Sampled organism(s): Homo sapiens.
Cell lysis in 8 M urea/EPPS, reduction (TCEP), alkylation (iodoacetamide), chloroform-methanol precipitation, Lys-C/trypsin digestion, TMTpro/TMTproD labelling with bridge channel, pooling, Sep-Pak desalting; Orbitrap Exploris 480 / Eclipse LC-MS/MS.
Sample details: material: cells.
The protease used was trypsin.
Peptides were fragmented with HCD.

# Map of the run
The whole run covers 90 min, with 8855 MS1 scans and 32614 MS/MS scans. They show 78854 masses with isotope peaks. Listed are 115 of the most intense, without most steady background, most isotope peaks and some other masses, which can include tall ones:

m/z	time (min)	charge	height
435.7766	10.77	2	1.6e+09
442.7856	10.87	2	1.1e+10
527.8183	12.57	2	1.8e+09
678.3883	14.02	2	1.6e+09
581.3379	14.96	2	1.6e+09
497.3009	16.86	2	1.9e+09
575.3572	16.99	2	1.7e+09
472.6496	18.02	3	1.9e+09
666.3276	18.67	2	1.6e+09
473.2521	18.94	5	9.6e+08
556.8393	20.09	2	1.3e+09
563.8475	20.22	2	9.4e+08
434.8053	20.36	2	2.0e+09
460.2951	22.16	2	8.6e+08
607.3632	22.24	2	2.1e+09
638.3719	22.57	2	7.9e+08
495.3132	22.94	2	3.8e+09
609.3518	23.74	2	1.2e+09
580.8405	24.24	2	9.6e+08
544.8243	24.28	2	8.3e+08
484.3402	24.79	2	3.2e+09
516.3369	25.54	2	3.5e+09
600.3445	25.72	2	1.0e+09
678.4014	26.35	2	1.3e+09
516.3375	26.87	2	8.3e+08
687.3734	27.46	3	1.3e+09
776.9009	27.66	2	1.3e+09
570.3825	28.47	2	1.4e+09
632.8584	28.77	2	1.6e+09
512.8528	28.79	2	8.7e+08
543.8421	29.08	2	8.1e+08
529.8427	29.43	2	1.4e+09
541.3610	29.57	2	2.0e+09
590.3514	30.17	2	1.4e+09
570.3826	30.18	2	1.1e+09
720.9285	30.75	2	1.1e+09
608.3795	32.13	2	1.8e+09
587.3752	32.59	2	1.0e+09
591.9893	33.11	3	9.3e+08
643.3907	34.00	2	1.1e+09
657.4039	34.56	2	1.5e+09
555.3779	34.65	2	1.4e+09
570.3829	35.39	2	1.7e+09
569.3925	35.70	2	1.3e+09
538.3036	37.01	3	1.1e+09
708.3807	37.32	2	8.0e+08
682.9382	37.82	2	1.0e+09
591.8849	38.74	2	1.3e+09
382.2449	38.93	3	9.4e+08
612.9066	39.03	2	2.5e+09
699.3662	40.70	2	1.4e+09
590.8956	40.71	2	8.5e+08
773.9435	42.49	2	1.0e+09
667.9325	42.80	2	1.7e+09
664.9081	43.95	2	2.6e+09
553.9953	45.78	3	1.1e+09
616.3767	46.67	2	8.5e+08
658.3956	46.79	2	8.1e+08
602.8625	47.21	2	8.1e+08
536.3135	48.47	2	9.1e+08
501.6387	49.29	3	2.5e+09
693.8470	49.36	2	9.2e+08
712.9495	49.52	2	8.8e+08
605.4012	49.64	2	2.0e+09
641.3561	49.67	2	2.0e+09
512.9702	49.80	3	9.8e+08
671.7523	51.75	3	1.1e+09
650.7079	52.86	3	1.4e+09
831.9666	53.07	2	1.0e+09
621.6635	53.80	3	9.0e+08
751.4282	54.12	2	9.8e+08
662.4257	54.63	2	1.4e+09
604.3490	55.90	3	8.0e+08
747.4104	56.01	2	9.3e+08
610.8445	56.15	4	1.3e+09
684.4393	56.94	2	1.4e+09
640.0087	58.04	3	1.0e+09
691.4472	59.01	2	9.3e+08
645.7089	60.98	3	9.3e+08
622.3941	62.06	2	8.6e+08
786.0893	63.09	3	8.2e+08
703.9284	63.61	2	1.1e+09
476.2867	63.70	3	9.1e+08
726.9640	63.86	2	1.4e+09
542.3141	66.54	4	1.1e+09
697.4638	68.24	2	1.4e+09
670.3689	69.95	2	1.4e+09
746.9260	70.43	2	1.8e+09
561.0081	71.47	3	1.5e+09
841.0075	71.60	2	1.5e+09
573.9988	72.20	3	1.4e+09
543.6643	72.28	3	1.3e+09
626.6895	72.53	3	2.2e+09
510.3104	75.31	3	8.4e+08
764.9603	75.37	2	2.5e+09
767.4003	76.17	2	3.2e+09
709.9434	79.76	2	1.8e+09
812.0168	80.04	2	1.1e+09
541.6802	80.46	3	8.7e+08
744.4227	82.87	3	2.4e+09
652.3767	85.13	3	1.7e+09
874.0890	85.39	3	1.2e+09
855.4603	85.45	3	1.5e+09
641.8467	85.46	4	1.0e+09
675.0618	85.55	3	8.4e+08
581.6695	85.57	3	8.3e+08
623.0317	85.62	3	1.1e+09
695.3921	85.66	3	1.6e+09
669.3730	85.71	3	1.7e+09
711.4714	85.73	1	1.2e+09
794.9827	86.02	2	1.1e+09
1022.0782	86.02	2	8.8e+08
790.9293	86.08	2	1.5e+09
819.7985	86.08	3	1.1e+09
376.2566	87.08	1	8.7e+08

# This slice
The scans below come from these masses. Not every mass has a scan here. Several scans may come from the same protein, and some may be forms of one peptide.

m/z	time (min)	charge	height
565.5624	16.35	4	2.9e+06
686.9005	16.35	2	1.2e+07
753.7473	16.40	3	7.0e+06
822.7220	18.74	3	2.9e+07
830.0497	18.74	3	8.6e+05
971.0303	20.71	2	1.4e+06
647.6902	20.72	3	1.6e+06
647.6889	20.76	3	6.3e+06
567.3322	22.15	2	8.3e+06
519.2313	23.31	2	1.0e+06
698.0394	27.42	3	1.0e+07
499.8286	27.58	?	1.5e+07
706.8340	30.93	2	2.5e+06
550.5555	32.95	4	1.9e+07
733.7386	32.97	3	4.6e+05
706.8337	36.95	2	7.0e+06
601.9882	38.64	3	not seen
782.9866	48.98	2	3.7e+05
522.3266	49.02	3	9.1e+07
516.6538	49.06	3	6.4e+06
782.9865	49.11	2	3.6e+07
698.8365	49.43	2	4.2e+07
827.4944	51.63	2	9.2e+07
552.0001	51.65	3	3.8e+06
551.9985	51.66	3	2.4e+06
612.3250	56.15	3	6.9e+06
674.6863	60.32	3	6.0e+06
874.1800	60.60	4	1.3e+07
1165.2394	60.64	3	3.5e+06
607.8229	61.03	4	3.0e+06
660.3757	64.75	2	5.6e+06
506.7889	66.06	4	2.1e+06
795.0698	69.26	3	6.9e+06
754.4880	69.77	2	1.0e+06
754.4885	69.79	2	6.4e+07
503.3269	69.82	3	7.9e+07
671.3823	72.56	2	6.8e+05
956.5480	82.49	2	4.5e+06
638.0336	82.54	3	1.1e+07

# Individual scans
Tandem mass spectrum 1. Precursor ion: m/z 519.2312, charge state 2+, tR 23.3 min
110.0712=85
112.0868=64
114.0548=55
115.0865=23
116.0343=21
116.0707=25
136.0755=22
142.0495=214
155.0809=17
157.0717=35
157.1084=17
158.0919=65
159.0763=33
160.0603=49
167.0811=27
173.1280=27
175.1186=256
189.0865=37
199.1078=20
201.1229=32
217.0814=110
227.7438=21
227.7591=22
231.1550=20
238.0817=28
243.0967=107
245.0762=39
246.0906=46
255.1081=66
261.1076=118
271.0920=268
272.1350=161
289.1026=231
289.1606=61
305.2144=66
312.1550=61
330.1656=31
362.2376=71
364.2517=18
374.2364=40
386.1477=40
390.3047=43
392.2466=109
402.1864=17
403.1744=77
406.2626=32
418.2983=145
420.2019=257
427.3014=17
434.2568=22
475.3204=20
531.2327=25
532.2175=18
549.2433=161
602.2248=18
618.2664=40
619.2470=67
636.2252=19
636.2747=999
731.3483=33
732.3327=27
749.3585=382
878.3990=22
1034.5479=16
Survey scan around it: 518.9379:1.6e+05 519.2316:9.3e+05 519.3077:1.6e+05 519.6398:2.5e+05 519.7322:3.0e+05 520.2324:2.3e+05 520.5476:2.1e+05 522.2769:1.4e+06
Rank 1: no reliable match

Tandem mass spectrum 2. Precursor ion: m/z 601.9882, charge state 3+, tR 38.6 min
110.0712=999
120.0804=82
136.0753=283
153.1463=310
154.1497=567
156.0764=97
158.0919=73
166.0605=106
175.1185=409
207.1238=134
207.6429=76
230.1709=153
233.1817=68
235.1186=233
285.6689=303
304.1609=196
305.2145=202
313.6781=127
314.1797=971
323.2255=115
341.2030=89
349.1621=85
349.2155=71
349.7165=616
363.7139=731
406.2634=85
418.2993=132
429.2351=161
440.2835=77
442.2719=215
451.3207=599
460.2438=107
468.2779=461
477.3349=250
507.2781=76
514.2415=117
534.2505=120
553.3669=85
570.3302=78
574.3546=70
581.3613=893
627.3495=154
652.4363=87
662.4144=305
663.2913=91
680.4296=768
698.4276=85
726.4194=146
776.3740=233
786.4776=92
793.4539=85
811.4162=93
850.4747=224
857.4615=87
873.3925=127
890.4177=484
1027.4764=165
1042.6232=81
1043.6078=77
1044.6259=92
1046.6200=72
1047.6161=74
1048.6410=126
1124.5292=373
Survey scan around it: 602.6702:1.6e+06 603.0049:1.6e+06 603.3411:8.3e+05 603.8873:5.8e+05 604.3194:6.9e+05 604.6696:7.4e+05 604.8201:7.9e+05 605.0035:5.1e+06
Rank 1: [TMTpro]-YLVPHNLETEER
Reliability: 99%
Protein: Sister chromatid cohesion protein PDS5 homolog A (PDS5A, Q29RF7)
Peak annotations:
y1: 175.1185
y2: 304.1609
y4: 534.2505
y5: 663.2913
y6: 776.3740
y7: 890.4177
y8: 1027.4764
y8 2+: 514.2415
y9: 1124.5292
b1: 468.2779
b2: 581.3613
b3: 680.4296
y1-NH3: 158.0919
y7-NH3: 873.3925
b3-H2O: 662.4144
b8-NH3 2+: 627.3495
a1: 440.2835
a2: 553.3669
a3: 652.4363
PH-CO internal: 207.1238
PH internal: 235.1186
PHN internal: 349.1621
imm(H): 110.0712
imm(Y): 136.0753
tag ion: 305.2145

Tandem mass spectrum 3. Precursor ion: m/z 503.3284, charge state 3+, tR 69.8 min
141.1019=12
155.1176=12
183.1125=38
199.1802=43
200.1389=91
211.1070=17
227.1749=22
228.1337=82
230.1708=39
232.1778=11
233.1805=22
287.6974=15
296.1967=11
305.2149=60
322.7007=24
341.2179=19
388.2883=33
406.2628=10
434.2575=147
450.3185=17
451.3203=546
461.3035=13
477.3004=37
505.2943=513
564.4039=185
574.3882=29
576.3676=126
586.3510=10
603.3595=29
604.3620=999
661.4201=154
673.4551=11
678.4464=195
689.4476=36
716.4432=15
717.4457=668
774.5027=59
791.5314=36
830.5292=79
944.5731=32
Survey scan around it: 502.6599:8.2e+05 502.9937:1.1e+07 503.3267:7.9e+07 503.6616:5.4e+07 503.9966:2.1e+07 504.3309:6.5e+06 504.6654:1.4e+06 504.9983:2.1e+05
Rank 1: [TMTpro]-EAVLLNLK[TMTpro]
Reliability: 99%
Protein: Large ribosomal subunit protein mL44 (MRPL44, Q9H9J2)
Peak annotations:
y1: 451.3203
y2: 564.4039
y3: 678.4464
y4: 791.5314
b1: 434.2575
b2: 505.2943
b3: 604.3620
b4: 717.4457
b5: 830.5292
b6: 944.5731
y3-NH3: 661.4201
y4-NH3: 774.5027
b3-H2O: 586.3510
a1: 406.2628
a2: 477.3004
a3: 576.3676
a4: 689.4476
LL-CO internal: 199.1802
LN-CO internal: 200.1389
LL internal: 227.1749
LN internal: 228.1337
LLN internal: 341.2179
tag ion: 305.2149

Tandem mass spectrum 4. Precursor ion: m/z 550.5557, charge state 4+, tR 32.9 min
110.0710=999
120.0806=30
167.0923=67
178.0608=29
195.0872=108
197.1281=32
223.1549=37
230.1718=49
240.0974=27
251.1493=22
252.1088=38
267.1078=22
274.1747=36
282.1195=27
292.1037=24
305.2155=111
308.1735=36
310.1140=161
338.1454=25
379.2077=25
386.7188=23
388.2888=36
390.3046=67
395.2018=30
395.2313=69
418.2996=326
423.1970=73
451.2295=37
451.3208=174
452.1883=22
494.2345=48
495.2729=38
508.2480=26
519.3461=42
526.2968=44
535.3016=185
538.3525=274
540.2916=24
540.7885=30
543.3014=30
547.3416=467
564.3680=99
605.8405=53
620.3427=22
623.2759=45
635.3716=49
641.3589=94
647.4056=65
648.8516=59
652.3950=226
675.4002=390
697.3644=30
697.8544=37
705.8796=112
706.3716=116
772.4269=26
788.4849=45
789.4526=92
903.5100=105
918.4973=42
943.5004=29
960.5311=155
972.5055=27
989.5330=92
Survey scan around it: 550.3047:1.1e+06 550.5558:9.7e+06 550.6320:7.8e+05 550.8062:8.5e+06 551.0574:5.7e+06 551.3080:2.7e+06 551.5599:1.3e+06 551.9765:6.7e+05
Rank 1: [TMTpro]-LEQIDGHIAEHNSK[TMTpro]
Reliability: 99%
Protein: Structural maintenance of chromosomes protein 4 (SMC4, Q9NTJ3)
Peak annotations:
y1: 451.3208
y2: 538.3525
y3: 652.3950
y4: 789.4526
y4 2+: 395.2313
y5: 918.4973
y6: 989.5330
y6 2+: 495.2729
y8 2+: 620.3427
y9 2+: 648.8516
y10 2+: 706.3716
b1: 418.2996
b2: 547.3416
b3: 675.4002
b4: 788.4849
b5: 903.5100
b6: 960.5311
b8 2+: 605.8405
b9 2+: 641.3589
b10 2+: 705.8796
y3-NH3: 635.3716
y4-NH3: 772.4269
y4-NH3 2+: 386.7188
y6-NH3: 972.5055
y7-NH3 2+: 543.3014
y10-NH3 2+: 697.8544
b6-NH3: 943.5004
b7-H2O 2+: 540.2916
b7-NH3 2+: 540.7885
b10-NH3 2+: 697.3644
a1: 390.3046
a2: 519.3461
a3: 647.4056
GH-CO internal: 167.0923
GH internal: 195.0872
HI-CO internal: 223.1549
HI internal: 251.1493
HN internal: 252.1088
EH internal: 267.1078
GHI internal: 308.1735
DGH internal: 310.1140
AEH internal: 338.1454
GHIA internal: 379.2077
IDGH internal: 423.1970
HIAE internal: 451.2295
AEHN internal: 452.1883
imm(H): 110.0710
tag ion: 305.2155

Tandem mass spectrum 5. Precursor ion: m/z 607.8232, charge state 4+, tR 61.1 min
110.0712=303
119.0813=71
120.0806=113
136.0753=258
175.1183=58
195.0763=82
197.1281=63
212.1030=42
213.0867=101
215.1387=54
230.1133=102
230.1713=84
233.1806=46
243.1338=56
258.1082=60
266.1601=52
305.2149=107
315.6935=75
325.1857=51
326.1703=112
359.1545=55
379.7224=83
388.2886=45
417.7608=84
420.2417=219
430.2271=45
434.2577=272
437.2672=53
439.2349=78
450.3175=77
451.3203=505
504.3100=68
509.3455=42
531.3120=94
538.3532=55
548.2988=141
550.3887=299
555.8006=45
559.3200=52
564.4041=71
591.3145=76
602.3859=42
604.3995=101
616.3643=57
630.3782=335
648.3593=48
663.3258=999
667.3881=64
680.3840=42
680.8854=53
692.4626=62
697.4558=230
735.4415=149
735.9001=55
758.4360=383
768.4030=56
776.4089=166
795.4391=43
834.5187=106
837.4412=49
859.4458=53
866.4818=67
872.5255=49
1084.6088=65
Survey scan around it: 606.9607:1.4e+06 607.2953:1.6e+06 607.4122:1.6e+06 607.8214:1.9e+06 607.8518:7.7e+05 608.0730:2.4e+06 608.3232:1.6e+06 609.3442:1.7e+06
Rank 1: [TMTpro]-DQDLTQEIAM[Oxidation]EHFVK[TMTpro]
Reliability: 99%
Protein: A-kinase anchor protein 8-like (AKAP8L, Q9ULX6)
Peak annotations:
y1: 451.3203
y2: 550.3887
y3: 697.4558
y4: 834.5187
y4 2+: 417.7608
y6 2+: 555.8006
y7 2+: 591.3145
b1: 420.2417
b2: 548.2988
b3: 663.3258
b4: 776.4089
y7-CH4SO 2+: 559.3200
b5-H2O: 859.4458
LT-H2O internal: 197.1281
TQ-H2O internal: 212.1030
LT internal: 215.1387
TQ internal: 230.1133
EI internal: 243.1338
QE internal: 258.1082
TQE internal: 359.1545
imm(H): 110.0712
imm(F): 120.0806
tag ion: 305.2149

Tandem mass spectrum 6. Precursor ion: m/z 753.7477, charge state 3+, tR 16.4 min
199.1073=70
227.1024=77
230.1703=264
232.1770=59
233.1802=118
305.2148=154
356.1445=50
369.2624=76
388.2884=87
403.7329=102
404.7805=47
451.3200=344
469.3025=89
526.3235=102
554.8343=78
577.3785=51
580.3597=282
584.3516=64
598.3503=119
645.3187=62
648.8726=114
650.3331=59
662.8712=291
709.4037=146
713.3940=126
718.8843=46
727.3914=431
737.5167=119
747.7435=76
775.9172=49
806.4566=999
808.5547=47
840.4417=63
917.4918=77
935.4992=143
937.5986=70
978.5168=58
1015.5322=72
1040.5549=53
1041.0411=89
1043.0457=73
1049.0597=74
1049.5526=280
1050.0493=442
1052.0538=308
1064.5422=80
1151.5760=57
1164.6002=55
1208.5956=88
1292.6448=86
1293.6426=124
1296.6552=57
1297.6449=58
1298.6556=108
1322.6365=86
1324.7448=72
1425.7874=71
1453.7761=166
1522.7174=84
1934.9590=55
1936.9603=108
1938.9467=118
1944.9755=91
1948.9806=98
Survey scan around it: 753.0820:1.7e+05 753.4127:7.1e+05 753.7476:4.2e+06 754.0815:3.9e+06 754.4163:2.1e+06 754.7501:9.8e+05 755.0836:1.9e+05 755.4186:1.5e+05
Rank 1: [TMTpro]-K[TMTpro]AENGSEEPEEK[TMTpro]
Reliability: 99%
Protein: Pre-mRNA-processing factor 39 (PRPF39, Q86UA1)
Peak annotations:
y1: 451.3200
y2: 580.3597
y3: 709.4037
y4: 806.4566
y4 2+: 403.7329
y5: 935.4992
y6: 1064.5422
y7: 1151.5760
y8: 1208.5956
y9: 1322.6365
y11: 1522.7174
b1: 737.5167
b1 2+: 369.2624
b2: 808.5547
b2 2+: 404.7805
b3: 937.5986
b3 2+: 469.3025
b4 2+: 526.3235
b5 2+: 554.8343
b6 2+: 598.3503
b7: 1324.7448
b7 2+: 662.8712
b8: 1453.7761
b8 2+: 727.3914
b9 2+: 775.9172
b10 2+: 840.4417
y5-H2O: 917.4918
b8-NH3 2+: 718.8843
a8: 1425.7874
precursor-H2O 3+: 747.7435
EP-CO internal: 199.1073
EP internal: 227.1024
EEP internal: 356.1445
tag ion: 305.2148

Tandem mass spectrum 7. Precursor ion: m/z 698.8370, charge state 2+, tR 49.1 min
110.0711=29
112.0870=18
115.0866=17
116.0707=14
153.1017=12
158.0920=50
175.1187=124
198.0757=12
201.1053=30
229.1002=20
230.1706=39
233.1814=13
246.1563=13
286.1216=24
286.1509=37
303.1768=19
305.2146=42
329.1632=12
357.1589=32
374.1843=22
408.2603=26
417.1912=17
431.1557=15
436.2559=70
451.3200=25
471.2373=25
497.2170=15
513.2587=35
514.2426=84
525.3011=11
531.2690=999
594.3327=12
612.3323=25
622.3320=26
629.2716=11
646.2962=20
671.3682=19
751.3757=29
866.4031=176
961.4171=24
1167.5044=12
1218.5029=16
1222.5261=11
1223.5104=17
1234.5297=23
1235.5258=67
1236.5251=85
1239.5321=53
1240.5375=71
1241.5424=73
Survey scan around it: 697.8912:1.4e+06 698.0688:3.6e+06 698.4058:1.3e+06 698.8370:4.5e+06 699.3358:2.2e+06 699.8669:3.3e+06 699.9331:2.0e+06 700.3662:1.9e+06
Rank 1: [TMTpro]-MWEDPMGAR
Reliability: 99%
Protein: A-kinase anchor protein 8-like (AKAP8L, Q9ULX6)
Peak annotations:
y1: 175.1187
y2: 246.1563
y3: 303.1768
y5: 531.2690
y6: 646.2962
y8: 961.4171
b1: 436.2559
b2: 622.3320
b3: 751.3757
b4: 866.4031
y1-NH3: 158.0920
y3-NH3: 286.1509
y4-NH3: 417.1912
y5-NH3: 514.2426
y6-NH3: 629.2716
a1: 408.2603
a2: 594.3327
PM-CO internal: 201.1053
PM internal: 229.1002
PMG internal: 286.1216
PMGA internal: 357.1589
WED internal: 431.1557
imm(R-NH3): 112.0870
tag ion: 305.2146

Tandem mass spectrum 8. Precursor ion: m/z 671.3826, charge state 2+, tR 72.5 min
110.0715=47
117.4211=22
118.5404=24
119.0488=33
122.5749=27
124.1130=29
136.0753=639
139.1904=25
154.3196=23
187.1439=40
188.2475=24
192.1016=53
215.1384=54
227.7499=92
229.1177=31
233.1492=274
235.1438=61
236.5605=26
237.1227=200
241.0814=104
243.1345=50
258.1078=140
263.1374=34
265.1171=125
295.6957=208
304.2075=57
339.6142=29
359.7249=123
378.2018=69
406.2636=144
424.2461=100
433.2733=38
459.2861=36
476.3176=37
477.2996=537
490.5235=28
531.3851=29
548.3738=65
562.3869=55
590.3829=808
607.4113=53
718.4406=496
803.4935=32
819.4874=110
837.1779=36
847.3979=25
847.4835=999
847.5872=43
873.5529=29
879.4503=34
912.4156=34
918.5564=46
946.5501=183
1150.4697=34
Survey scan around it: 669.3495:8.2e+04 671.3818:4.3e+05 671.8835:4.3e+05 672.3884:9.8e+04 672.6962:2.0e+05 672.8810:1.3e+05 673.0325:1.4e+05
Rank 1: [TMTpro]-TALQEVYTL
Reliability: 99%
Protein: Importin-8 (IPO8, O15397)
Peak annotations:
y2: 233.1492
b1: 406.2636
b2: 477.2996
b3: 590.3829
b4: 718.4406
b5: 847.4835
b6: 946.5501
y2-H2O: 215.1384
y3-H2O: 378.2018
b2-H2O: 459.2861
a3: 562.3869
a5: 819.4874
a6: 918.5564
EV internal: 229.1177
VY-CO internal: 235.1438
YT-CO internal: 237.1227
QE internal: 258.1078
VY internal: 263.1374
YT internal: 265.1171
imm(Y): 136.0753

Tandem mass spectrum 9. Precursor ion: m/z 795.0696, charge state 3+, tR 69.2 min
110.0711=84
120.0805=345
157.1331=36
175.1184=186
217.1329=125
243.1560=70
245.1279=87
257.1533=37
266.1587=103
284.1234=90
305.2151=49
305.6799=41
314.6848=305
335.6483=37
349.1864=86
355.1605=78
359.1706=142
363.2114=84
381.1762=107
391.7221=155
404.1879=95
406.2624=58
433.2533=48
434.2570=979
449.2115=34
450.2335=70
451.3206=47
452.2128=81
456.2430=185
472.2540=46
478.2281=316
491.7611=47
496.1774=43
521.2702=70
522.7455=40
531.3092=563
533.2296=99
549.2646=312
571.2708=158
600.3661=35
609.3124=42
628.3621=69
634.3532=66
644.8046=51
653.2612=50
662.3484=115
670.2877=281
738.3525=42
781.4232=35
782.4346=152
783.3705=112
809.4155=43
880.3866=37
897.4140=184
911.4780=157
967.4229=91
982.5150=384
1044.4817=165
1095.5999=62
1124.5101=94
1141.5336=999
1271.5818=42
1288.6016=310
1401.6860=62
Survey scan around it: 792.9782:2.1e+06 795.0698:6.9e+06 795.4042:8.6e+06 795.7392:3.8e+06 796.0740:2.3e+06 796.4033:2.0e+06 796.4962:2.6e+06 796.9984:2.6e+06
Rank 1: [TMTpro]-EPPPGEAIFPFNIHENDR
Reliability: 99%
Protein: Importin-8 (IPO8, O15397)
Peak annotations:
y1: 175.1184
y3: 404.1879
y4: 533.2296
y5: 670.2877
y5 2+: 335.6483
y6: 783.3705
y7: 897.4140
y7 2+: 449.2115
y8: 1044.4817
y8 2+: 522.7455
y9: 1141.5336
y9 2+: 571.2708
y10: 1288.6016
y10 2+: 644.8046
y11: 1401.6860
b1: 434.2570
b2: 531.3092
b3: 628.3621
b5: 782.4346
b6: 911.4780
b7: 982.5150
b8: 1095.5999
y5-NH3: 653.2612
y7-NH3: 880.3866
y9-NH3: 1124.5101
y10-NH3: 1271.5818
a1: 406.2624
a3: 600.3661
FP-CO internal: 217.1329
FP internal: 245.1279
PGE internal: 284.1234
PPPG internal: 349.1864
PGEA internal: 355.1605
PFN internal: 359.1706
PPGE internal: 381.1762
PPGEA internal: 452.2128
PFNI internal: 472.2540
PPPGE internal: 478.2281
HEND internal: 496.1774
PPPGEA internal: 549.2646
PFNIH internal: 609.3124
PFNIHE internal: 738.3525
imm(H): 110.0711
imm(F): 120.0805
tag ion: 305.2151

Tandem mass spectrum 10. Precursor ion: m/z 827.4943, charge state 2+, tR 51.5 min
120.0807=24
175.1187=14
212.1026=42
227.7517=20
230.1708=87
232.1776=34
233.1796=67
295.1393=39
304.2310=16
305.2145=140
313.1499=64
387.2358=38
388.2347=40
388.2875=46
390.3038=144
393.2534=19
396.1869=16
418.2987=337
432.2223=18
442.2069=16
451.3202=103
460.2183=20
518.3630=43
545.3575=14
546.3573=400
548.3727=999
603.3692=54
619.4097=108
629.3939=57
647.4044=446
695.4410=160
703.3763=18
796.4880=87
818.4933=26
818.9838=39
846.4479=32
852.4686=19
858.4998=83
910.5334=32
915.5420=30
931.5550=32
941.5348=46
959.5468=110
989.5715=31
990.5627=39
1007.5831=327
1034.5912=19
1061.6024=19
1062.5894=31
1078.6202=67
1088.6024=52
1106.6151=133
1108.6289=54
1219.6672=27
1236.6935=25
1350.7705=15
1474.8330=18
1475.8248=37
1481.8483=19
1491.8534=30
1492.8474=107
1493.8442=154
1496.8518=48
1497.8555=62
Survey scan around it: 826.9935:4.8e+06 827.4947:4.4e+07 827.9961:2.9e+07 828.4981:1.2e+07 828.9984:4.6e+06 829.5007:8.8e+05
Rank 1: [TMTpro]-LQTPNTFPK[TMTpro]
Reliability: 99%
Protein: Nucleolar and coiled-body phosphoprotein 1 (NOLC1, Q14978)
Peak annotations:
y1: 451.3202
y2: 548.3727
y3: 695.4410
y4: 796.4880
y5: 910.5334
y6: 1007.5831
y7: 1108.6289
y8: 1236.6935
b1: 418.2987
b2: 546.3573
b3: 647.4044
b5: 858.4998
b6: 959.5468
b7: 1106.6151
y6-H2O: 989.5715
y6-NH3: 990.5627
y8-NH3: 1219.6672
b3-H2O: 629.3939
b6-H2O: 941.5348
b7-H2O: 1088.6024
a1: 390.3038
a2: 518.3630
a3: 619.4097
a6: 931.5550
a7: 1078.6202
precursor-H2O 2+: 818.4933
precursor-NH3 2+: 818.9838
PN internal: 212.1026
TPN-H2O internal: 295.1393
TPN internal: 313.1499
PNTF internal: 460.2183
imm(F): 120.0807
tag ion: 305.2145

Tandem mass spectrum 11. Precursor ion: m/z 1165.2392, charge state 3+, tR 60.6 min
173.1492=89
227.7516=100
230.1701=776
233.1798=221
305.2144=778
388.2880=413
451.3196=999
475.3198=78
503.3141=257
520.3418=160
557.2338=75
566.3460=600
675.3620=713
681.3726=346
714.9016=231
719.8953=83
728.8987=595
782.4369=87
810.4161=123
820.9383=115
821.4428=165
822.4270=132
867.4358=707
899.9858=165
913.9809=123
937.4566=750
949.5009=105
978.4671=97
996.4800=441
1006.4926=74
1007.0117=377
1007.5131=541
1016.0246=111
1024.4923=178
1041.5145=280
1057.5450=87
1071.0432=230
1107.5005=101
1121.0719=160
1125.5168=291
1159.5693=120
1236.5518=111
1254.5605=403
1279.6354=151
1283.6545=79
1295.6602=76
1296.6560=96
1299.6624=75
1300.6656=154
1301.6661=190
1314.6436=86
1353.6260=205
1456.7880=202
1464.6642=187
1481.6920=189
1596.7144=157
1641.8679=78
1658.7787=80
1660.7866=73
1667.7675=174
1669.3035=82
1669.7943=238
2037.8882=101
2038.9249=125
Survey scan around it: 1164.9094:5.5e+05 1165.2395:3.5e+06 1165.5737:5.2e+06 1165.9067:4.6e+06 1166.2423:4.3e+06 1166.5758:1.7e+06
Rank 1: [TMTpro]-PTGDFDSK[TMTpro]PSWADQVEEEGEDDK[TMTpro]
Reliability: 99%
Protein: Eukaryotic translation initiation factor 3 subunit G (EIF3G, O75821)
Peak annotations:
y1: 451.3196
y2: 566.3460
y3: 681.3726
y4: 810.4161
y5: 867.4358
y6: 996.4800
y7: 1125.5168
y8: 1254.5605
y9: 1353.6260
y10: 1481.6920
y11: 1596.7144
y12: 1667.7675
b2: 503.3141
b4: 675.3620
b5: 822.4270
b6: 937.4566
b7: 1024.4923
b8: 1456.7880
b8 2+: 728.8987
b10 2+: 820.9383
b11 2+: 913.9809
b12 2+: 949.5009
b13 2+: 1007.0117
b14 2+: 1071.0432
y6-H2O: 978.4671
y7-H2O: 1107.5005
y8-H2O: 1236.5518
b8-H2O 2+: 719.8953
a2: 475.3198
precursor-NH3 3+: 1159.5693
SK[TMTpro] internal: 520.3418
PSWAD internal: 557.2338
FDSK[TMTpro] internal: 782.4369
tag ion: 305.2144
b10 2+ iso1: 821.4428
b13 2+ iso1: 1007.5131

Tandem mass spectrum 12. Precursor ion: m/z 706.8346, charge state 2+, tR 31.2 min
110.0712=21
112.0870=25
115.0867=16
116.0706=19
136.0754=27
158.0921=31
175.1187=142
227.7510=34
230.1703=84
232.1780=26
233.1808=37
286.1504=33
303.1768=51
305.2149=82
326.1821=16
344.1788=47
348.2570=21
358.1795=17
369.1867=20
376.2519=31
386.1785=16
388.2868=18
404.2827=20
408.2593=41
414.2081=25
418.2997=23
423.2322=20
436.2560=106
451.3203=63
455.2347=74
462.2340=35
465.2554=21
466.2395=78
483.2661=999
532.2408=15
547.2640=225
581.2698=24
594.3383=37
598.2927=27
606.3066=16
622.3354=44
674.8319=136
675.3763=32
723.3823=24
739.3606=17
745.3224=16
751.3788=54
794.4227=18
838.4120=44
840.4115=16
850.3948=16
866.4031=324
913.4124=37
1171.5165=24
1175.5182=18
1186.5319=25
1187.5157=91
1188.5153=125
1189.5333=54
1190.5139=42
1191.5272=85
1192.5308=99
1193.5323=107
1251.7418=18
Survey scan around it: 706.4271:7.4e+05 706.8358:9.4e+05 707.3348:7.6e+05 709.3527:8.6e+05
Against scan 7, this peptide measures about 16.00 Da heavier. Shared peaks include that scan's b1, b2, b3, b4, y1 and y3. Moved by the same mass: scan 7's y5 to 547.2640.
Rank 1: [TMTpro]-MWEDPM[Oxidation]GAR
Reliability: 99%
Protein: A-kinase anchor protein 8-like (AKAP8L, Q9ULX6)
Peak annotations:
y1: 175.1187
y3: 303.1768
y5: 547.2640
b1: 436.2560
b2: 622.3354
b3: 751.3788
b4: 866.4031
y1-NH3: 158.0921
y3-NH3: 286.1504
y5-CH4SO: 483.2661
y6-CH4SO: 598.2927
y8-CH4SO: 913.4124
a1: 408.2593
a2: 594.3383
a3: 723.3823
a4: 838.4120
precursor-CH4SO 2+: 674.8319
imm(R-NH3): 112.0870
tag ion: 305.2149

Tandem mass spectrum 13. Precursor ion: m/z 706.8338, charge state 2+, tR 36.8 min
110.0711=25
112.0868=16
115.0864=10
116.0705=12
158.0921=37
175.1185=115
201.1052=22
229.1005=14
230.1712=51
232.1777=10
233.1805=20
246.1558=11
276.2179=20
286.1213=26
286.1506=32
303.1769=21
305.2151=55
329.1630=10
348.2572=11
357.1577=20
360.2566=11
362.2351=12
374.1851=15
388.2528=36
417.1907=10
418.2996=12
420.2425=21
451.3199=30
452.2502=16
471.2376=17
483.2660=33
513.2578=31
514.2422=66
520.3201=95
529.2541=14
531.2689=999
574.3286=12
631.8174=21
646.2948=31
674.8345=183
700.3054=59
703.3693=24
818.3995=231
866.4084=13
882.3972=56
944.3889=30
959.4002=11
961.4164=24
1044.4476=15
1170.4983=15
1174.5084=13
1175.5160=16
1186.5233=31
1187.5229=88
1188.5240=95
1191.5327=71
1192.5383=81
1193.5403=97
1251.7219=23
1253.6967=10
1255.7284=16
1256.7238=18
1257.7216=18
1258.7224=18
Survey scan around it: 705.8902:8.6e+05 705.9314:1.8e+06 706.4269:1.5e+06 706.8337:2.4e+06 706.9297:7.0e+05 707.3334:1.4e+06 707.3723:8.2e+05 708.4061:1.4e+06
Relative to scan 7, this peptide measures about 15.99 Da heavier. Shared peaks include that scan's y1, y2, y3, y5, y6 and y8. Moved by the same mass: scan 7's b1 to 452.2502, b4 to 882.3972.
Rank 1: [TMTpro]-M[Oxidation]WEDPMGAR
Reliability: 99%
Protein: A-kinase anchor protein 8-like (AKAP8L, Q9ULX6)
Peak annotations:
y1: 175.1185
y2: 246.1558
y3: 303.1769
y5: 531.2689
y6: 646.2948
y8: 961.4164
b1: 452.2502
b4: 882.3972
y1-NH3: 158.0921
y3-NH3: 286.1506
y4-NH3: 417.1907
y5-NH3: 514.2422
y8-NH3: 944.3889
b2-CH4SO: 574.3286
b3-CH4SO: 703.3693
b4-CH4SO: 818.3995
precursor-CH4SO 2+: 674.8345
PM-CO internal: 201.1052
PM internal: 229.1005
PMG internal: 286.1213
PMGA internal: 357.1577
imm(R-NH3): 112.0868
tag ion: 305.2151

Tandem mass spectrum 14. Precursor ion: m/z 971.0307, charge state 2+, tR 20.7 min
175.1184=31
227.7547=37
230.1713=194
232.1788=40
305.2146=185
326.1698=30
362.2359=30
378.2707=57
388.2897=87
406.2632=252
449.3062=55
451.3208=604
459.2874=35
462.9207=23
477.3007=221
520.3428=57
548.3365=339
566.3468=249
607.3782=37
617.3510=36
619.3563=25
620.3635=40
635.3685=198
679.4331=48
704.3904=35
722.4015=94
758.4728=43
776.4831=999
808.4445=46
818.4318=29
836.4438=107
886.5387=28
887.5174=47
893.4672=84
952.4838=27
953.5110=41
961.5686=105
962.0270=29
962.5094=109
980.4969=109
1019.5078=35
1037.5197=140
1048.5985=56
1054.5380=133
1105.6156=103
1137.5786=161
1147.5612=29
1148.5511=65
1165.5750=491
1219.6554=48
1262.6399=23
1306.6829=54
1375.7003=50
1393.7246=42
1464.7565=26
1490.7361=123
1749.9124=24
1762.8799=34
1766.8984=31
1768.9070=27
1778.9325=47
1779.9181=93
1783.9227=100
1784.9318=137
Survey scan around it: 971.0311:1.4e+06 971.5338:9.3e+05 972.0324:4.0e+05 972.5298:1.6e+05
Rank 1: [TMTpro]-TAASSNGSGQPLDK[TMTpro]
Reliability: 99%
Protein: Interferon-stimulated 20 kDa exonuclease-like 2 (ISG20L2, Q9H9L3)
Peak annotations:
y1: 451.3208
y2: 566.3468
y3: 679.4331
y4: 776.4831
y6: 961.5686
y7: 1048.5985
y8: 1105.6156
y9: 1219.6554
y10: 1306.6829
y11: 1393.7246
y12: 1464.7565
b1: 406.2632
b2: 477.3007
b3: 548.3365
b4: 635.3685
b5: 722.4015
b6: 836.4438
b7: 893.4672
b8: 980.4969
b9: 1037.5197
b10: 1165.5750
b11: 1262.6399
b12: 1375.7003
b13: 1490.7361
y4-H2O: 758.4728
y5-H2O: 886.5387
y5-NH3: 887.5174
b2-H2O: 459.2874
b4-H2O: 617.3510
b5-H2O: 704.3904
b6-H2O: 818.4318
b9-H2O: 1019.5078
b10-H2O: 1147.5612
b10-NH3: 1148.5511
a1: 378.2707
a2: 449.3062
a3: 520.3428
a4: 607.3782
a6: 808.4445
a10: 1137.5786
precursor-H2O 2+: 962.0270
precursor-NH3 2+: 962.5094
PLD internal: 326.1698
tag ion: 305.2146

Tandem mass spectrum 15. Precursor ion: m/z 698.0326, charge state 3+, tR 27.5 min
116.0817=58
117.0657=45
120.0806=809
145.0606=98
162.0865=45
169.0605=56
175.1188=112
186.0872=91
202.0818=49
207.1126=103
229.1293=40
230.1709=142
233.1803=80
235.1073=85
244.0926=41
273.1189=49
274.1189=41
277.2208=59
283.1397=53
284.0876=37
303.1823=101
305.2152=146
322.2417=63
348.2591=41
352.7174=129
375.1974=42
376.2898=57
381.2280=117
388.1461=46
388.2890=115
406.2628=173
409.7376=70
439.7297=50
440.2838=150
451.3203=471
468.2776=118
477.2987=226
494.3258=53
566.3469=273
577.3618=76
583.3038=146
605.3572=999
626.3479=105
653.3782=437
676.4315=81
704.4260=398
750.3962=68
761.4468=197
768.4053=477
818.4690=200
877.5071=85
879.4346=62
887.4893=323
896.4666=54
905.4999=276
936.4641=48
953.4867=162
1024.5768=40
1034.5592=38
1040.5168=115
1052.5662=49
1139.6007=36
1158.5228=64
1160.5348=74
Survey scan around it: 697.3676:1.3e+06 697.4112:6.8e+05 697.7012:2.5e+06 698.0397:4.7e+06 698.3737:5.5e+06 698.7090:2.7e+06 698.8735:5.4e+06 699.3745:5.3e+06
Rank 1: [TMTpro]-TAQVGGSFSGQDSDK[TMTpro]
Reliability: 99%
Protein: Inositol 1,4,5-trisphosphate-gated calcium channel ITPR2 (ITPR2, Q14571)
Peak annotations:
y1: 451.3203
y2: 566.3469
y3: 653.3782
y4: 768.4053
y5: 896.4666
y6: 953.4867
y7: 1040.5168
b1: 406.2628
b2: 477.2987
b3: 605.3572
b4: 704.4260
b5: 761.4468
b6: 818.4690
b7: 905.4999
b8: 1052.5662
b9: 1139.6007
y4-H2O: 750.3962
y5-NH3: 879.4346
y5-H2O 2+: 439.7297
y6-NH3: 936.4641
b7-H2O: 887.4893
b8-H2O: 1034.5592
a3: 577.3618
a4: 676.4315
a7: 877.5071
a8: 1024.5768
GS-CO internal: 117.0657
GS internal: 145.0606
GQ internal: 186.0872
GGS internal: 202.0818
SF-CO internal: 207.1126
SF internal: 235.1073
QD internal: 244.0926
SGQ internal: 273.1189
SGQD internal: 388.1461
imm(F): 120.0806
tag ion: 305.2152

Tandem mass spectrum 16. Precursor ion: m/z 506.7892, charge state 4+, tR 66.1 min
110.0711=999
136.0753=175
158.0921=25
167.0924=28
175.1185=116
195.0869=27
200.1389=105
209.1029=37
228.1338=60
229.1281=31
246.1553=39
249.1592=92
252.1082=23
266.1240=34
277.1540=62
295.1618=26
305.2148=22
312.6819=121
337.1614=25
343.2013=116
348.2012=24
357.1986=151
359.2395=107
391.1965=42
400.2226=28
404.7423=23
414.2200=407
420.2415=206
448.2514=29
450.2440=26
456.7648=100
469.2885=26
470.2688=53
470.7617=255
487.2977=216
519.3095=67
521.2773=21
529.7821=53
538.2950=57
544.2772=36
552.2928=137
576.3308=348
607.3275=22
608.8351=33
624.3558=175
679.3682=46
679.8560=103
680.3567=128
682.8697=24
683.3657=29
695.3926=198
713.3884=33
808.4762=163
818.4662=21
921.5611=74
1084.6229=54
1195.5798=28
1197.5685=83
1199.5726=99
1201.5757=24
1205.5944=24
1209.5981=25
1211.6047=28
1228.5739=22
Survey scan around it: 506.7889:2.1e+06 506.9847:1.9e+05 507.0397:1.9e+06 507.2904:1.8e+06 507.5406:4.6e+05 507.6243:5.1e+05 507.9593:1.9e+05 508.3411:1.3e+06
Rank 1: [TMTpro]-DVGHNIYILAHQLAR
Reliability: 99%
Protein: Inositol 1,4,5-trisphosphate-gated calcium channel ITPR2 (ITPR2, Q14571)
Peak annotations:
y1: 175.1185
y2: 246.1553
y3: 359.2395
y4: 487.2977
y5: 624.3558
y5 2+: 312.6819
y6: 695.3926
y6 2+: 348.2012
y7: 808.4762
y7 2+: 404.7423
y8: 921.5611
y9: 1084.6229
b1: 420.2415
b2: 519.3095
b3: 576.3308
b4: 713.3884
b4 2+: 357.1986
b5 2+: 414.2200
b6 2+: 470.7617
b7 2+: 552.2928
b8 2+: 608.8351
y1-NH3: 158.0921
y2-NH3: 229.1281
y4-H2O: 469.2885
y4-NH3: 470.2688
y5-NH3: 607.3275
GH-CO internal: 167.0924
GH internal: 195.0869
NI-CO internal: 200.1389
AH internal: 209.1029
NI internal: 228.1338
IY-CO internal: 249.1592
HN internal: 252.1082
HQ internal: 266.1240
IY internal: 277.1540
AHQ internal: 337.1614
NIY internal: 391.1965
LAHQ internal: 450.2440
imm(H): 110.0711
imm(Y): 136.0753
tag ion: 305.2148

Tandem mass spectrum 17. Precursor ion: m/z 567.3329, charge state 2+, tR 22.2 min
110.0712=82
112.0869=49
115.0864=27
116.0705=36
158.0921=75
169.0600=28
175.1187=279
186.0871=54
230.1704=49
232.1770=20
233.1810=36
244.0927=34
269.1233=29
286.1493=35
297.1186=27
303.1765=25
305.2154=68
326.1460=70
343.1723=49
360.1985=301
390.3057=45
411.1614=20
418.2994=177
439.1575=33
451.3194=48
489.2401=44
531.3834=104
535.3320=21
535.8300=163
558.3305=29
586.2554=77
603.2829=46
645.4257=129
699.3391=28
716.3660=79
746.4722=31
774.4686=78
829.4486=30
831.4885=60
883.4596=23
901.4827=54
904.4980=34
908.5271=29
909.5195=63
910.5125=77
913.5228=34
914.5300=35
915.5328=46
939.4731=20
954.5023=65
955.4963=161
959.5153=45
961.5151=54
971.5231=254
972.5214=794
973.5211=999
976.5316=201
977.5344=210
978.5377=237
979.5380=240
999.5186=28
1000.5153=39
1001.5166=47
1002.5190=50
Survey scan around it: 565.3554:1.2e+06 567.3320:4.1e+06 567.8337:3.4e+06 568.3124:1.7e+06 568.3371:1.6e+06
Rank 1: [TMTpro]-LLNEGQR
Reliability: 99%
Protein: Melanotransferrin (MELTF, P08582)
Peak annotations:
y1: 175.1187
y2: 303.1765
y3: 360.1985
y4: 489.2401
y5: 603.2829
y6: 716.3660
b1: 418.2994
b2: 531.3834
b3: 645.4257
b4: 774.4686
b5: 831.4885
y1-NH3: 158.0921
y2-NH3: 286.1493
y3-NH3: 343.1723
y5-NH3: 586.2554
y6-NH3: 699.3391
a1: 390.3057
a4: 746.4722
precursor-H2O 2+: 558.3305
imm(R-NH3): 112.0869
tag ion: 305.2154

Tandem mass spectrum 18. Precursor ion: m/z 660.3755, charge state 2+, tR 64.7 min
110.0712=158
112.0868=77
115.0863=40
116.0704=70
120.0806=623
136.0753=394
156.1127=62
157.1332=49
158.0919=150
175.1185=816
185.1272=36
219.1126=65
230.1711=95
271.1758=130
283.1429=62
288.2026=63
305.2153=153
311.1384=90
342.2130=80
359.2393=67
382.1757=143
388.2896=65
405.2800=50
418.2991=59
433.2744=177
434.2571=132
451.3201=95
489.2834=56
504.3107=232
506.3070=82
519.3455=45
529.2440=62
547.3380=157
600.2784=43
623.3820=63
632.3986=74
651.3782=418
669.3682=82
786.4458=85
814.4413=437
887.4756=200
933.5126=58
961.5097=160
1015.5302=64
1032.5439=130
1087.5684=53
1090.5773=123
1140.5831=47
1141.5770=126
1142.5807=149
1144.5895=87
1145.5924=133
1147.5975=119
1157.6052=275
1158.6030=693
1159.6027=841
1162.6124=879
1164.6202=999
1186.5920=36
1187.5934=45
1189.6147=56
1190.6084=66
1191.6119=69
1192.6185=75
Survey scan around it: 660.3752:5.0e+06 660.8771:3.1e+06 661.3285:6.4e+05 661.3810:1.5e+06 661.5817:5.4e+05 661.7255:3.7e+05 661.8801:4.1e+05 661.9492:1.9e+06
Rank 1: [TMTpro]-QAFYFALR
Reliability: 99%
Protein: Structural maintenance of chromosomes protein 4 (SMC4, Q9NTJ3)
Peak annotations:
y1: 175.1185
y2: 288.2026
y3: 359.2393
y4: 506.3070
y5: 669.3682
y7: 887.4756
b1: 433.2744
b2: 504.3107
b3: 651.3782
b4: 814.4413
b5: 961.5097
b6: 1032.5439
y1-NH3: 158.0919
y2-NH3: 271.1758
y3-NH3: 342.2130
y4-NH3: 489.2834
a1: 405.2800
a3: 623.3820
a4: 786.4458
a5: 933.5126
AFY internal: 382.1757
AFYF internal: 529.2440
imm(R-NH3): 112.0868
imm(F): 120.0806
imm(Y): 136.0753
tag ion: 305.2153

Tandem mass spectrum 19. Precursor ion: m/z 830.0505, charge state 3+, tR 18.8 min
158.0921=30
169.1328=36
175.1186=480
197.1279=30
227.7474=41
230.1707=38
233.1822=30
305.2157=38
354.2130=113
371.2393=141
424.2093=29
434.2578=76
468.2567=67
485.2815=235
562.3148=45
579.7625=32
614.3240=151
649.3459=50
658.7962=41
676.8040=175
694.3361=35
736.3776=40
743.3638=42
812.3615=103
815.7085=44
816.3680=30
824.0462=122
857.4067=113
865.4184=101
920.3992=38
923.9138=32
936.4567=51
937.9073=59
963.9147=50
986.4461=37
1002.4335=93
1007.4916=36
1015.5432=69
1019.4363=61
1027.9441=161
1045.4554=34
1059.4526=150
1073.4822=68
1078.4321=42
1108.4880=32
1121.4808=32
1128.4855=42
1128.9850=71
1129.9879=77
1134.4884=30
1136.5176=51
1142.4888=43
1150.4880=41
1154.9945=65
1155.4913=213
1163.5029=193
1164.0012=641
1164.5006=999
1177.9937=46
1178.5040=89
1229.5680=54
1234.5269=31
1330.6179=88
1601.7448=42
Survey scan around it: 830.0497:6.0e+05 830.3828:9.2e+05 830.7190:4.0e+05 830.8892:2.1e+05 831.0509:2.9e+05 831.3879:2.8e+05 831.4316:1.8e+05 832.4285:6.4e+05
Rank 1: [TMTpro]-EQSSEAAETGVSENEENPVR and a sodium ion in place of a proton (+21.982 Da), position not fixed by the fragments
Reliability: 90%
Protein: Sister chromatid cohesion protein PDS5 homolog A (PDS5A, Q29RF7)
Peak annotations:
y1: 175.1186
y3: 371.2393
y4: 485.2815
y5: 614.3240
y6: 743.3638
y7: 857.4067
y8: 986.4461
y9: 1073.4822
y11: 1229.5680
y12: 1330.6179
y15 2+: 812.3615
y17 2+: 920.3992
y18 2+: 963.9147
y19 2+: 1027.9441
b1: 434.2578
b2: 562.3148
b3: 649.3459
b4: 736.3776
b5: 865.4184
b6: 936.4567
b7: 1007.4916
y1-NH3: 158.0921
y3-NH3: 354.2130
y4-NH3: 468.2567
y19-NH3 2+: 1019.4363
precursor-H2O 3+: 824.0462
PV-CO internal: 169.1328
PV internal: 197.1279
tag ion: 305.2157

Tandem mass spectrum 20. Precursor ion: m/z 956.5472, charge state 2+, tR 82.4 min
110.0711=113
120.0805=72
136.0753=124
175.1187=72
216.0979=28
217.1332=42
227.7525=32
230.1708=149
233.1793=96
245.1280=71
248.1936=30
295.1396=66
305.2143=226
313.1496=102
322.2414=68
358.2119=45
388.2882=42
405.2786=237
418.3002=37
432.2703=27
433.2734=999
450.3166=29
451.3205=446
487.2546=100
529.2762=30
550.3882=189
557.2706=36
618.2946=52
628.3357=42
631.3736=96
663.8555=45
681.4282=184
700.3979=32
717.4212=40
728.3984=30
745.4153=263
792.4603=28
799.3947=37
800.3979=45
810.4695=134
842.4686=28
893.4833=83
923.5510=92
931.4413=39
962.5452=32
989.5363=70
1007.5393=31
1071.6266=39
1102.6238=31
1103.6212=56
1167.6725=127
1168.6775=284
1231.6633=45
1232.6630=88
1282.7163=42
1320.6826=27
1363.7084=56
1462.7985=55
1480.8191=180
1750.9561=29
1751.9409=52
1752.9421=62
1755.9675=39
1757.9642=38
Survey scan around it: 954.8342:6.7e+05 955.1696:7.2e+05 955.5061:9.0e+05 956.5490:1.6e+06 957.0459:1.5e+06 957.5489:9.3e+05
Rank 1: [TMTpro]-QPTNPFLEMVK[TMTpro]
Reliability: 99%
Protein: Sister chromatid cohesion protein PDS5 homolog A (PDS5A, Q29RF7)
Peak annotations:
y1: 451.3205
y2: 550.3882
y3: 681.4282
y4: 810.4695
y5: 923.5510
y7: 1167.6725
b1: 433.2734
b3: 631.3736
b4: 745.4153
b5: 842.4686
b6: 989.5363
b7: 1102.6238
b8: 1231.6633
y4-H2O: 792.4603
y10-NH3: 1462.7985
a1: 405.2786
a4: 717.4212
TN internal: 216.0979
PF-CO internal: 217.1332
PF internal: 245.1280
PTN-H2O internal: 295.1396
PTN internal: 313.1496
PFL internal: 358.2119
PFLE internal: 487.2546
PTNPF internal: 557.2706
PFLEM internal: 618.2946
imm(F): 120.0805
tag ion: 305.2143

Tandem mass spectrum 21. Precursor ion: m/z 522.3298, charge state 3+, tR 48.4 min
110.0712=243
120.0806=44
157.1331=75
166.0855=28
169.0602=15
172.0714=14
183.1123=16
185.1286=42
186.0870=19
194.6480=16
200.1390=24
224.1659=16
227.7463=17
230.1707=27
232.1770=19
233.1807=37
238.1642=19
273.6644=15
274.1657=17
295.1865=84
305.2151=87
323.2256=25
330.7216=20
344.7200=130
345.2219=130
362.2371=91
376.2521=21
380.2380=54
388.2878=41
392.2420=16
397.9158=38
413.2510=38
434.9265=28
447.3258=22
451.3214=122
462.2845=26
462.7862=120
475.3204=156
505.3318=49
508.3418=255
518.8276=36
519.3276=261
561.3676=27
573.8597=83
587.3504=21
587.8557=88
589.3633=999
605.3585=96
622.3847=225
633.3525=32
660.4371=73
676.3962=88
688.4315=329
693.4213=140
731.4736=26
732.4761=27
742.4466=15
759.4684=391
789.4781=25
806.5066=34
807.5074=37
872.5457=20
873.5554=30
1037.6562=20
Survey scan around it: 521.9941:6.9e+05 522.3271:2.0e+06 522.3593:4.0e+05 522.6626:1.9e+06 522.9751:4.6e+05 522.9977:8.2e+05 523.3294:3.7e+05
Rank 1: [TMTpro]-GINVALANGK[TMTpro]
Reliability: 90%
Protein: Protein FAM3C (FAM3C, Q92520)
Peak annotations:
y1: 451.3214
y2: 508.3418
y3: 622.3847
y4: 693.4213
y5: 806.5066
b1: 362.2371
b2: 475.3204
b3: 589.3633
b4: 688.4315
b5: 759.4684
b6: 872.5457
y3-NH3: 605.3585
y4-NH3: 676.3962
y5-NH3: 789.4781
b5-NH3: 742.4466
a2: 447.3258
a3: 561.3676
a4: 660.4371
a5: 731.4736
AL-CO internal: 157.1331
NG internal: 172.0714
AL internal: 185.1286
AN internal: 186.0870
tag ion: 305.2151

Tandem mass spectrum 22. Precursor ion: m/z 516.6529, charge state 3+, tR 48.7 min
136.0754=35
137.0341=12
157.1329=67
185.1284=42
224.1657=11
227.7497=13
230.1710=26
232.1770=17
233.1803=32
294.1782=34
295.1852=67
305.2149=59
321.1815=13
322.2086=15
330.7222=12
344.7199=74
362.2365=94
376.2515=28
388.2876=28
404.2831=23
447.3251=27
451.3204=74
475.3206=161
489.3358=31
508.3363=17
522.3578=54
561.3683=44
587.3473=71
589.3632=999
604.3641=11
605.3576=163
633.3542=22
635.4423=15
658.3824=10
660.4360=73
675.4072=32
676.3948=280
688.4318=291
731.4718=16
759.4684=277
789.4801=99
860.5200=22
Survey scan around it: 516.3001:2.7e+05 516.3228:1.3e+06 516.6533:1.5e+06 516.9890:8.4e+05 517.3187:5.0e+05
Relative to scan 21, the neutral mass is about 17.03 Da lighter. Recurring here: scan 21's b1, b2, b3, b4, b5, y1 and y2. Shifted by that mass: that scan's y3 to 605.3576, y4 to 676.3948, y5 to 789.4801.
Rank 1: [TMTpro]-GINVALAN[Ammonia-loss]GK[TMTpro]
Reliability: 75%
Alternative assignments: something unlisted (prob. 25%)
Protein: Protein FAM3C (FAM3C, Q92520), if the peptide is right
Peak annotations:
y1: 451.3204
y2: 508.3363
y3: 605.3576
y4: 676.3948
y5: 789.4801
y6: 860.5200
b1: 362.2365
b2: 475.3206
b3: 589.3632
b4: 688.4318
b5: 759.4684
y3-H2O: 587.3473
y4-H2O: 658.3824
a2: 447.3251
a3: 561.3683
a4: 660.4360
a5: 731.4718
AL-CO internal: 157.1329
AL internal: 185.1284
tag ion: 305.2149

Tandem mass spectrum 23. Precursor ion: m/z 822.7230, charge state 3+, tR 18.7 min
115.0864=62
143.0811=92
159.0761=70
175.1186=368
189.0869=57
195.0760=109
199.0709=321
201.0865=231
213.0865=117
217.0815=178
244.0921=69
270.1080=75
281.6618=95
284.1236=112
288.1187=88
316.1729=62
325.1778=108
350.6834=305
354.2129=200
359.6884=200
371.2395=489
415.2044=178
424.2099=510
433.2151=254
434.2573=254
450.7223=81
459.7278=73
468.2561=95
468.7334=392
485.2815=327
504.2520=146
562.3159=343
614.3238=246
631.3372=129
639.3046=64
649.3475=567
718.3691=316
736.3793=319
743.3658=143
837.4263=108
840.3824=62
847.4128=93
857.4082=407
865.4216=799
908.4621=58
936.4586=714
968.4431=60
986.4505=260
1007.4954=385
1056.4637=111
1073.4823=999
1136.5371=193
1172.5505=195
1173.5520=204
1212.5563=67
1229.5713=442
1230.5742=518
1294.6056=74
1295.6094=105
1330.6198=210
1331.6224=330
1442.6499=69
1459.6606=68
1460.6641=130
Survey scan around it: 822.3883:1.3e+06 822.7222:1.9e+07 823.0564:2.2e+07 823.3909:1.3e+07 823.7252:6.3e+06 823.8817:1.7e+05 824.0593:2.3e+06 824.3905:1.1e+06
Relative to scan 19, the neutral mass is about 21.98 Da lighter. Shared peaks include scan 19's y4, y5, y6, y7, y8, y9, y11 and y12.
Rank 1: [TMTpro]-EQSSEAAETGVSENEENPVR
Reliability: 99%
Protein: Sister chromatid cohesion protein PDS5 homolog A (PDS5A, Q29RF7)
Peak annotations:
y1: 175.1186
y3: 371.2395
y4: 485.2815
y5: 614.3238
y6: 743.3658
y7: 857.4082
y8: 986.4505
y9: 1073.4823
y10: 1172.5505
y11: 1229.5713
y12: 1330.6198
y13: 1459.6606
b1: 434.2573
b2: 562.3159
b3: 649.3475
b4: 736.3793
b5: 865.4216
b6: 936.4586
b7: 1007.4954
b8: 1136.5371
b10: 1294.6056
y3-NH3: 354.2129
y4-NH3: 468.2561
y7-NH3: 840.3824
y8-H2O: 968.4431
y9-NH3: 1056.4637
y11-NH3: 1212.5563
b3-H2O: 631.3372
b4-H2O: 718.3691
b5-H2O: 847.4128
a5: 837.4263
a6: 908.4621
AA-CO internal: 115.0864
AA internal: 143.0811
TG internal: 159.0761
SE-CO internal: 189.0869
SE-H2O internal: 199.0709
EA internal: 201.0865
SE internal: 217.0815
EN internal: 244.0921
SEA-H2O internal: 270.1080
SEA internal: 288.1187
y10 iso1: 1173.5520
y11 iso1: 1230.5742
b10 iso1: 1295.6094
y12 iso1: 1331.6224

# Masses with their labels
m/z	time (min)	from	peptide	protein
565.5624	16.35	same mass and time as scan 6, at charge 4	[TMTpro]-K[TMTpro]AENGSEEPEEK[TMTpro]	PRPF39
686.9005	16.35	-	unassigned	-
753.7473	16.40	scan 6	[TMTpro]-K[TMTpro]AENGSEEPEEK[TMTpro]	PRPF39
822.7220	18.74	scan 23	[TMTpro]-EQSSEAAETGVSENEENPVR	PDS5A
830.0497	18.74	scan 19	[TMTpro]-EQSSEAAETGVSENEENPVR + a sodium ion in place of a proton (+21.982 Da) (site open)	PDS5A
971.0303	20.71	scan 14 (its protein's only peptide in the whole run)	[TMTpro]-TAASSNGSGQPLDK[TMTpro]	ISG20L2 (rests on one peptide)
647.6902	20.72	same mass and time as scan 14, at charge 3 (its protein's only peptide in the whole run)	[TMTpro]-TAASSNGSGQPLDK[TMTpro]	ISG20L2 (rests on one peptide)
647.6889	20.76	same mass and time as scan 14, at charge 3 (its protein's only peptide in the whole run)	[TMTpro]-TAASSNGSGQPLDK[TMTpro]	ISG20L2 (rests on one peptide)
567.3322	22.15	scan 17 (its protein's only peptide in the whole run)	[TMTpro]-LLNEGQR	MELTF (rests on one peptide)
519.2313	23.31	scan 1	unassigned	-
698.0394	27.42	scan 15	[TMTpro]-TAQVGGSFSGQDSDK[TMTpro]	ITPR2
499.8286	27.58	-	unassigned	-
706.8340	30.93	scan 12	[TMTpro]-MWEDPM[Oxidation]GAR	AKAP8L
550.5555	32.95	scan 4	[TMTpro]-LEQIDGHIAEHNSK[TMTpro]	SMC4
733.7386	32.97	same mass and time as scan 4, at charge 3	[TMTpro]-LEQIDGHIAEHNSK[TMTpro]	SMC4
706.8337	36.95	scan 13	[TMTpro]-M[Oxidation]WEDPMGAR	AKAP8L
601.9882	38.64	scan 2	[TMTpro]-YLVPHNLETEER	PDS5A
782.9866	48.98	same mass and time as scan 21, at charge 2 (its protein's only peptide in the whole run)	[TMTpro]-GINVALANGK[TMTpro]	FAM3C (rests on one peptide)
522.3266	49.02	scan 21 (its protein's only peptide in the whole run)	[TMTpro]-GINVALANGK[TMTpro]	FAM3C (rests on one peptide)
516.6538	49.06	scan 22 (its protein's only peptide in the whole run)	[TMTpro]-GINVALAN[Ammonia-loss]GK[TMTpro] (uncertain)	FAM3C, if the peptide is right (rests on one peptide)
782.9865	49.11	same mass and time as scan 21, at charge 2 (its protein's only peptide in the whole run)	[TMTpro]-GINVALANGK[TMTpro]	FAM3C (rests on one peptide)
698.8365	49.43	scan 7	[TMTpro]-MWEDPMGAR	AKAP8L
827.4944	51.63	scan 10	[TMTpro]-LQTPNTFPK[TMTpro]	NOLC1
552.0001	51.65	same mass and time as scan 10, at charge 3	[TMTpro]-LQTPNTFPK[TMTpro]	NOLC1
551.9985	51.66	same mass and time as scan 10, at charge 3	[TMTpro]-LQTPNTFPK[TMTpro]	NOLC1
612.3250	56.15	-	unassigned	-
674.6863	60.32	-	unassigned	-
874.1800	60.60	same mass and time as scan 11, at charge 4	[TMTpro]-PTGDFDSK[TMTpro]PSWADQVEEEGEDDK[TMTpro]	EIF3G
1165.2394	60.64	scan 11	[TMTpro]-PTGDFDSK[TMTpro]PSWADQVEEEGEDDK[TMTpro]	EIF3G
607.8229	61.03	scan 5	[TMTpro]-DQDLTQEIAM[Oxidation]EHFVK[TMTpro]	AKAP8L
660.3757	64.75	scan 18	[TMTpro]-QAFYFALR	SMC4
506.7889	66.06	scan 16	[TMTpro]-DVGHNIYILAHQLAR	ITPR2
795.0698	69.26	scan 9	[TMTpro]-EPPPGEAIFPFNIHENDR	IPO8
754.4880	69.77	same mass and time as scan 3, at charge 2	[TMTpro]-EAVLLNLK[TMTpro]	MRPL44
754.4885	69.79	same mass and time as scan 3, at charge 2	[TMTpro]-EAVLLNLK[TMTpro]	MRPL44
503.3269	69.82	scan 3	[TMTpro]-EAVLLNLK[TMTpro]	MRPL44
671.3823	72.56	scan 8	[TMTpro]-TALQEVYTL	IPO8
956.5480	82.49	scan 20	[TMTpro]-QPTNPFLEMVK[TMTpro]	PDS5A
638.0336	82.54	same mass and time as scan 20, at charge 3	[TMTpro]-QPTNPFLEMVK[TMTpro]	PDS5A

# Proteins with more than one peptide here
- Scans 2, 19, 20 and 23: 3 peptides of Sister chromatid cohesion protein PDS5 homolog A (PDS5A, Q29RF7). These scans cover residues 472-483, 602-612 and 1184-1203 of its 1337 residues.
- Scans 4 and 18: 2 peptides of Structural maintenance of chromosomes protein 4 (SMC4, Q9NTJ3). These scans cover residues 706-713 and 1018-1031 of its 1288 residues.
- Scans 5, 7, 12 and 13: 2 peptides of A-kinase anchor protein 8-like (AKAP8L, Q9ULX6). These scans cover residues 200-208 and 463-477 of its 646 residues.
- Scans 8 and 9: 2 peptides of Importin-8 (IPO8, O15397). These scans cover residues 72-89 and 989-997 of its 1037 residues.
- Scans 15 and 16: 2 peptides of Inositol 1,4,5-trisphosphate-gated calcium channel ITPR2 (ITPR2, Q14571). These scans cover residues 1723-1737 and 2103-2117 of its 2701 residues.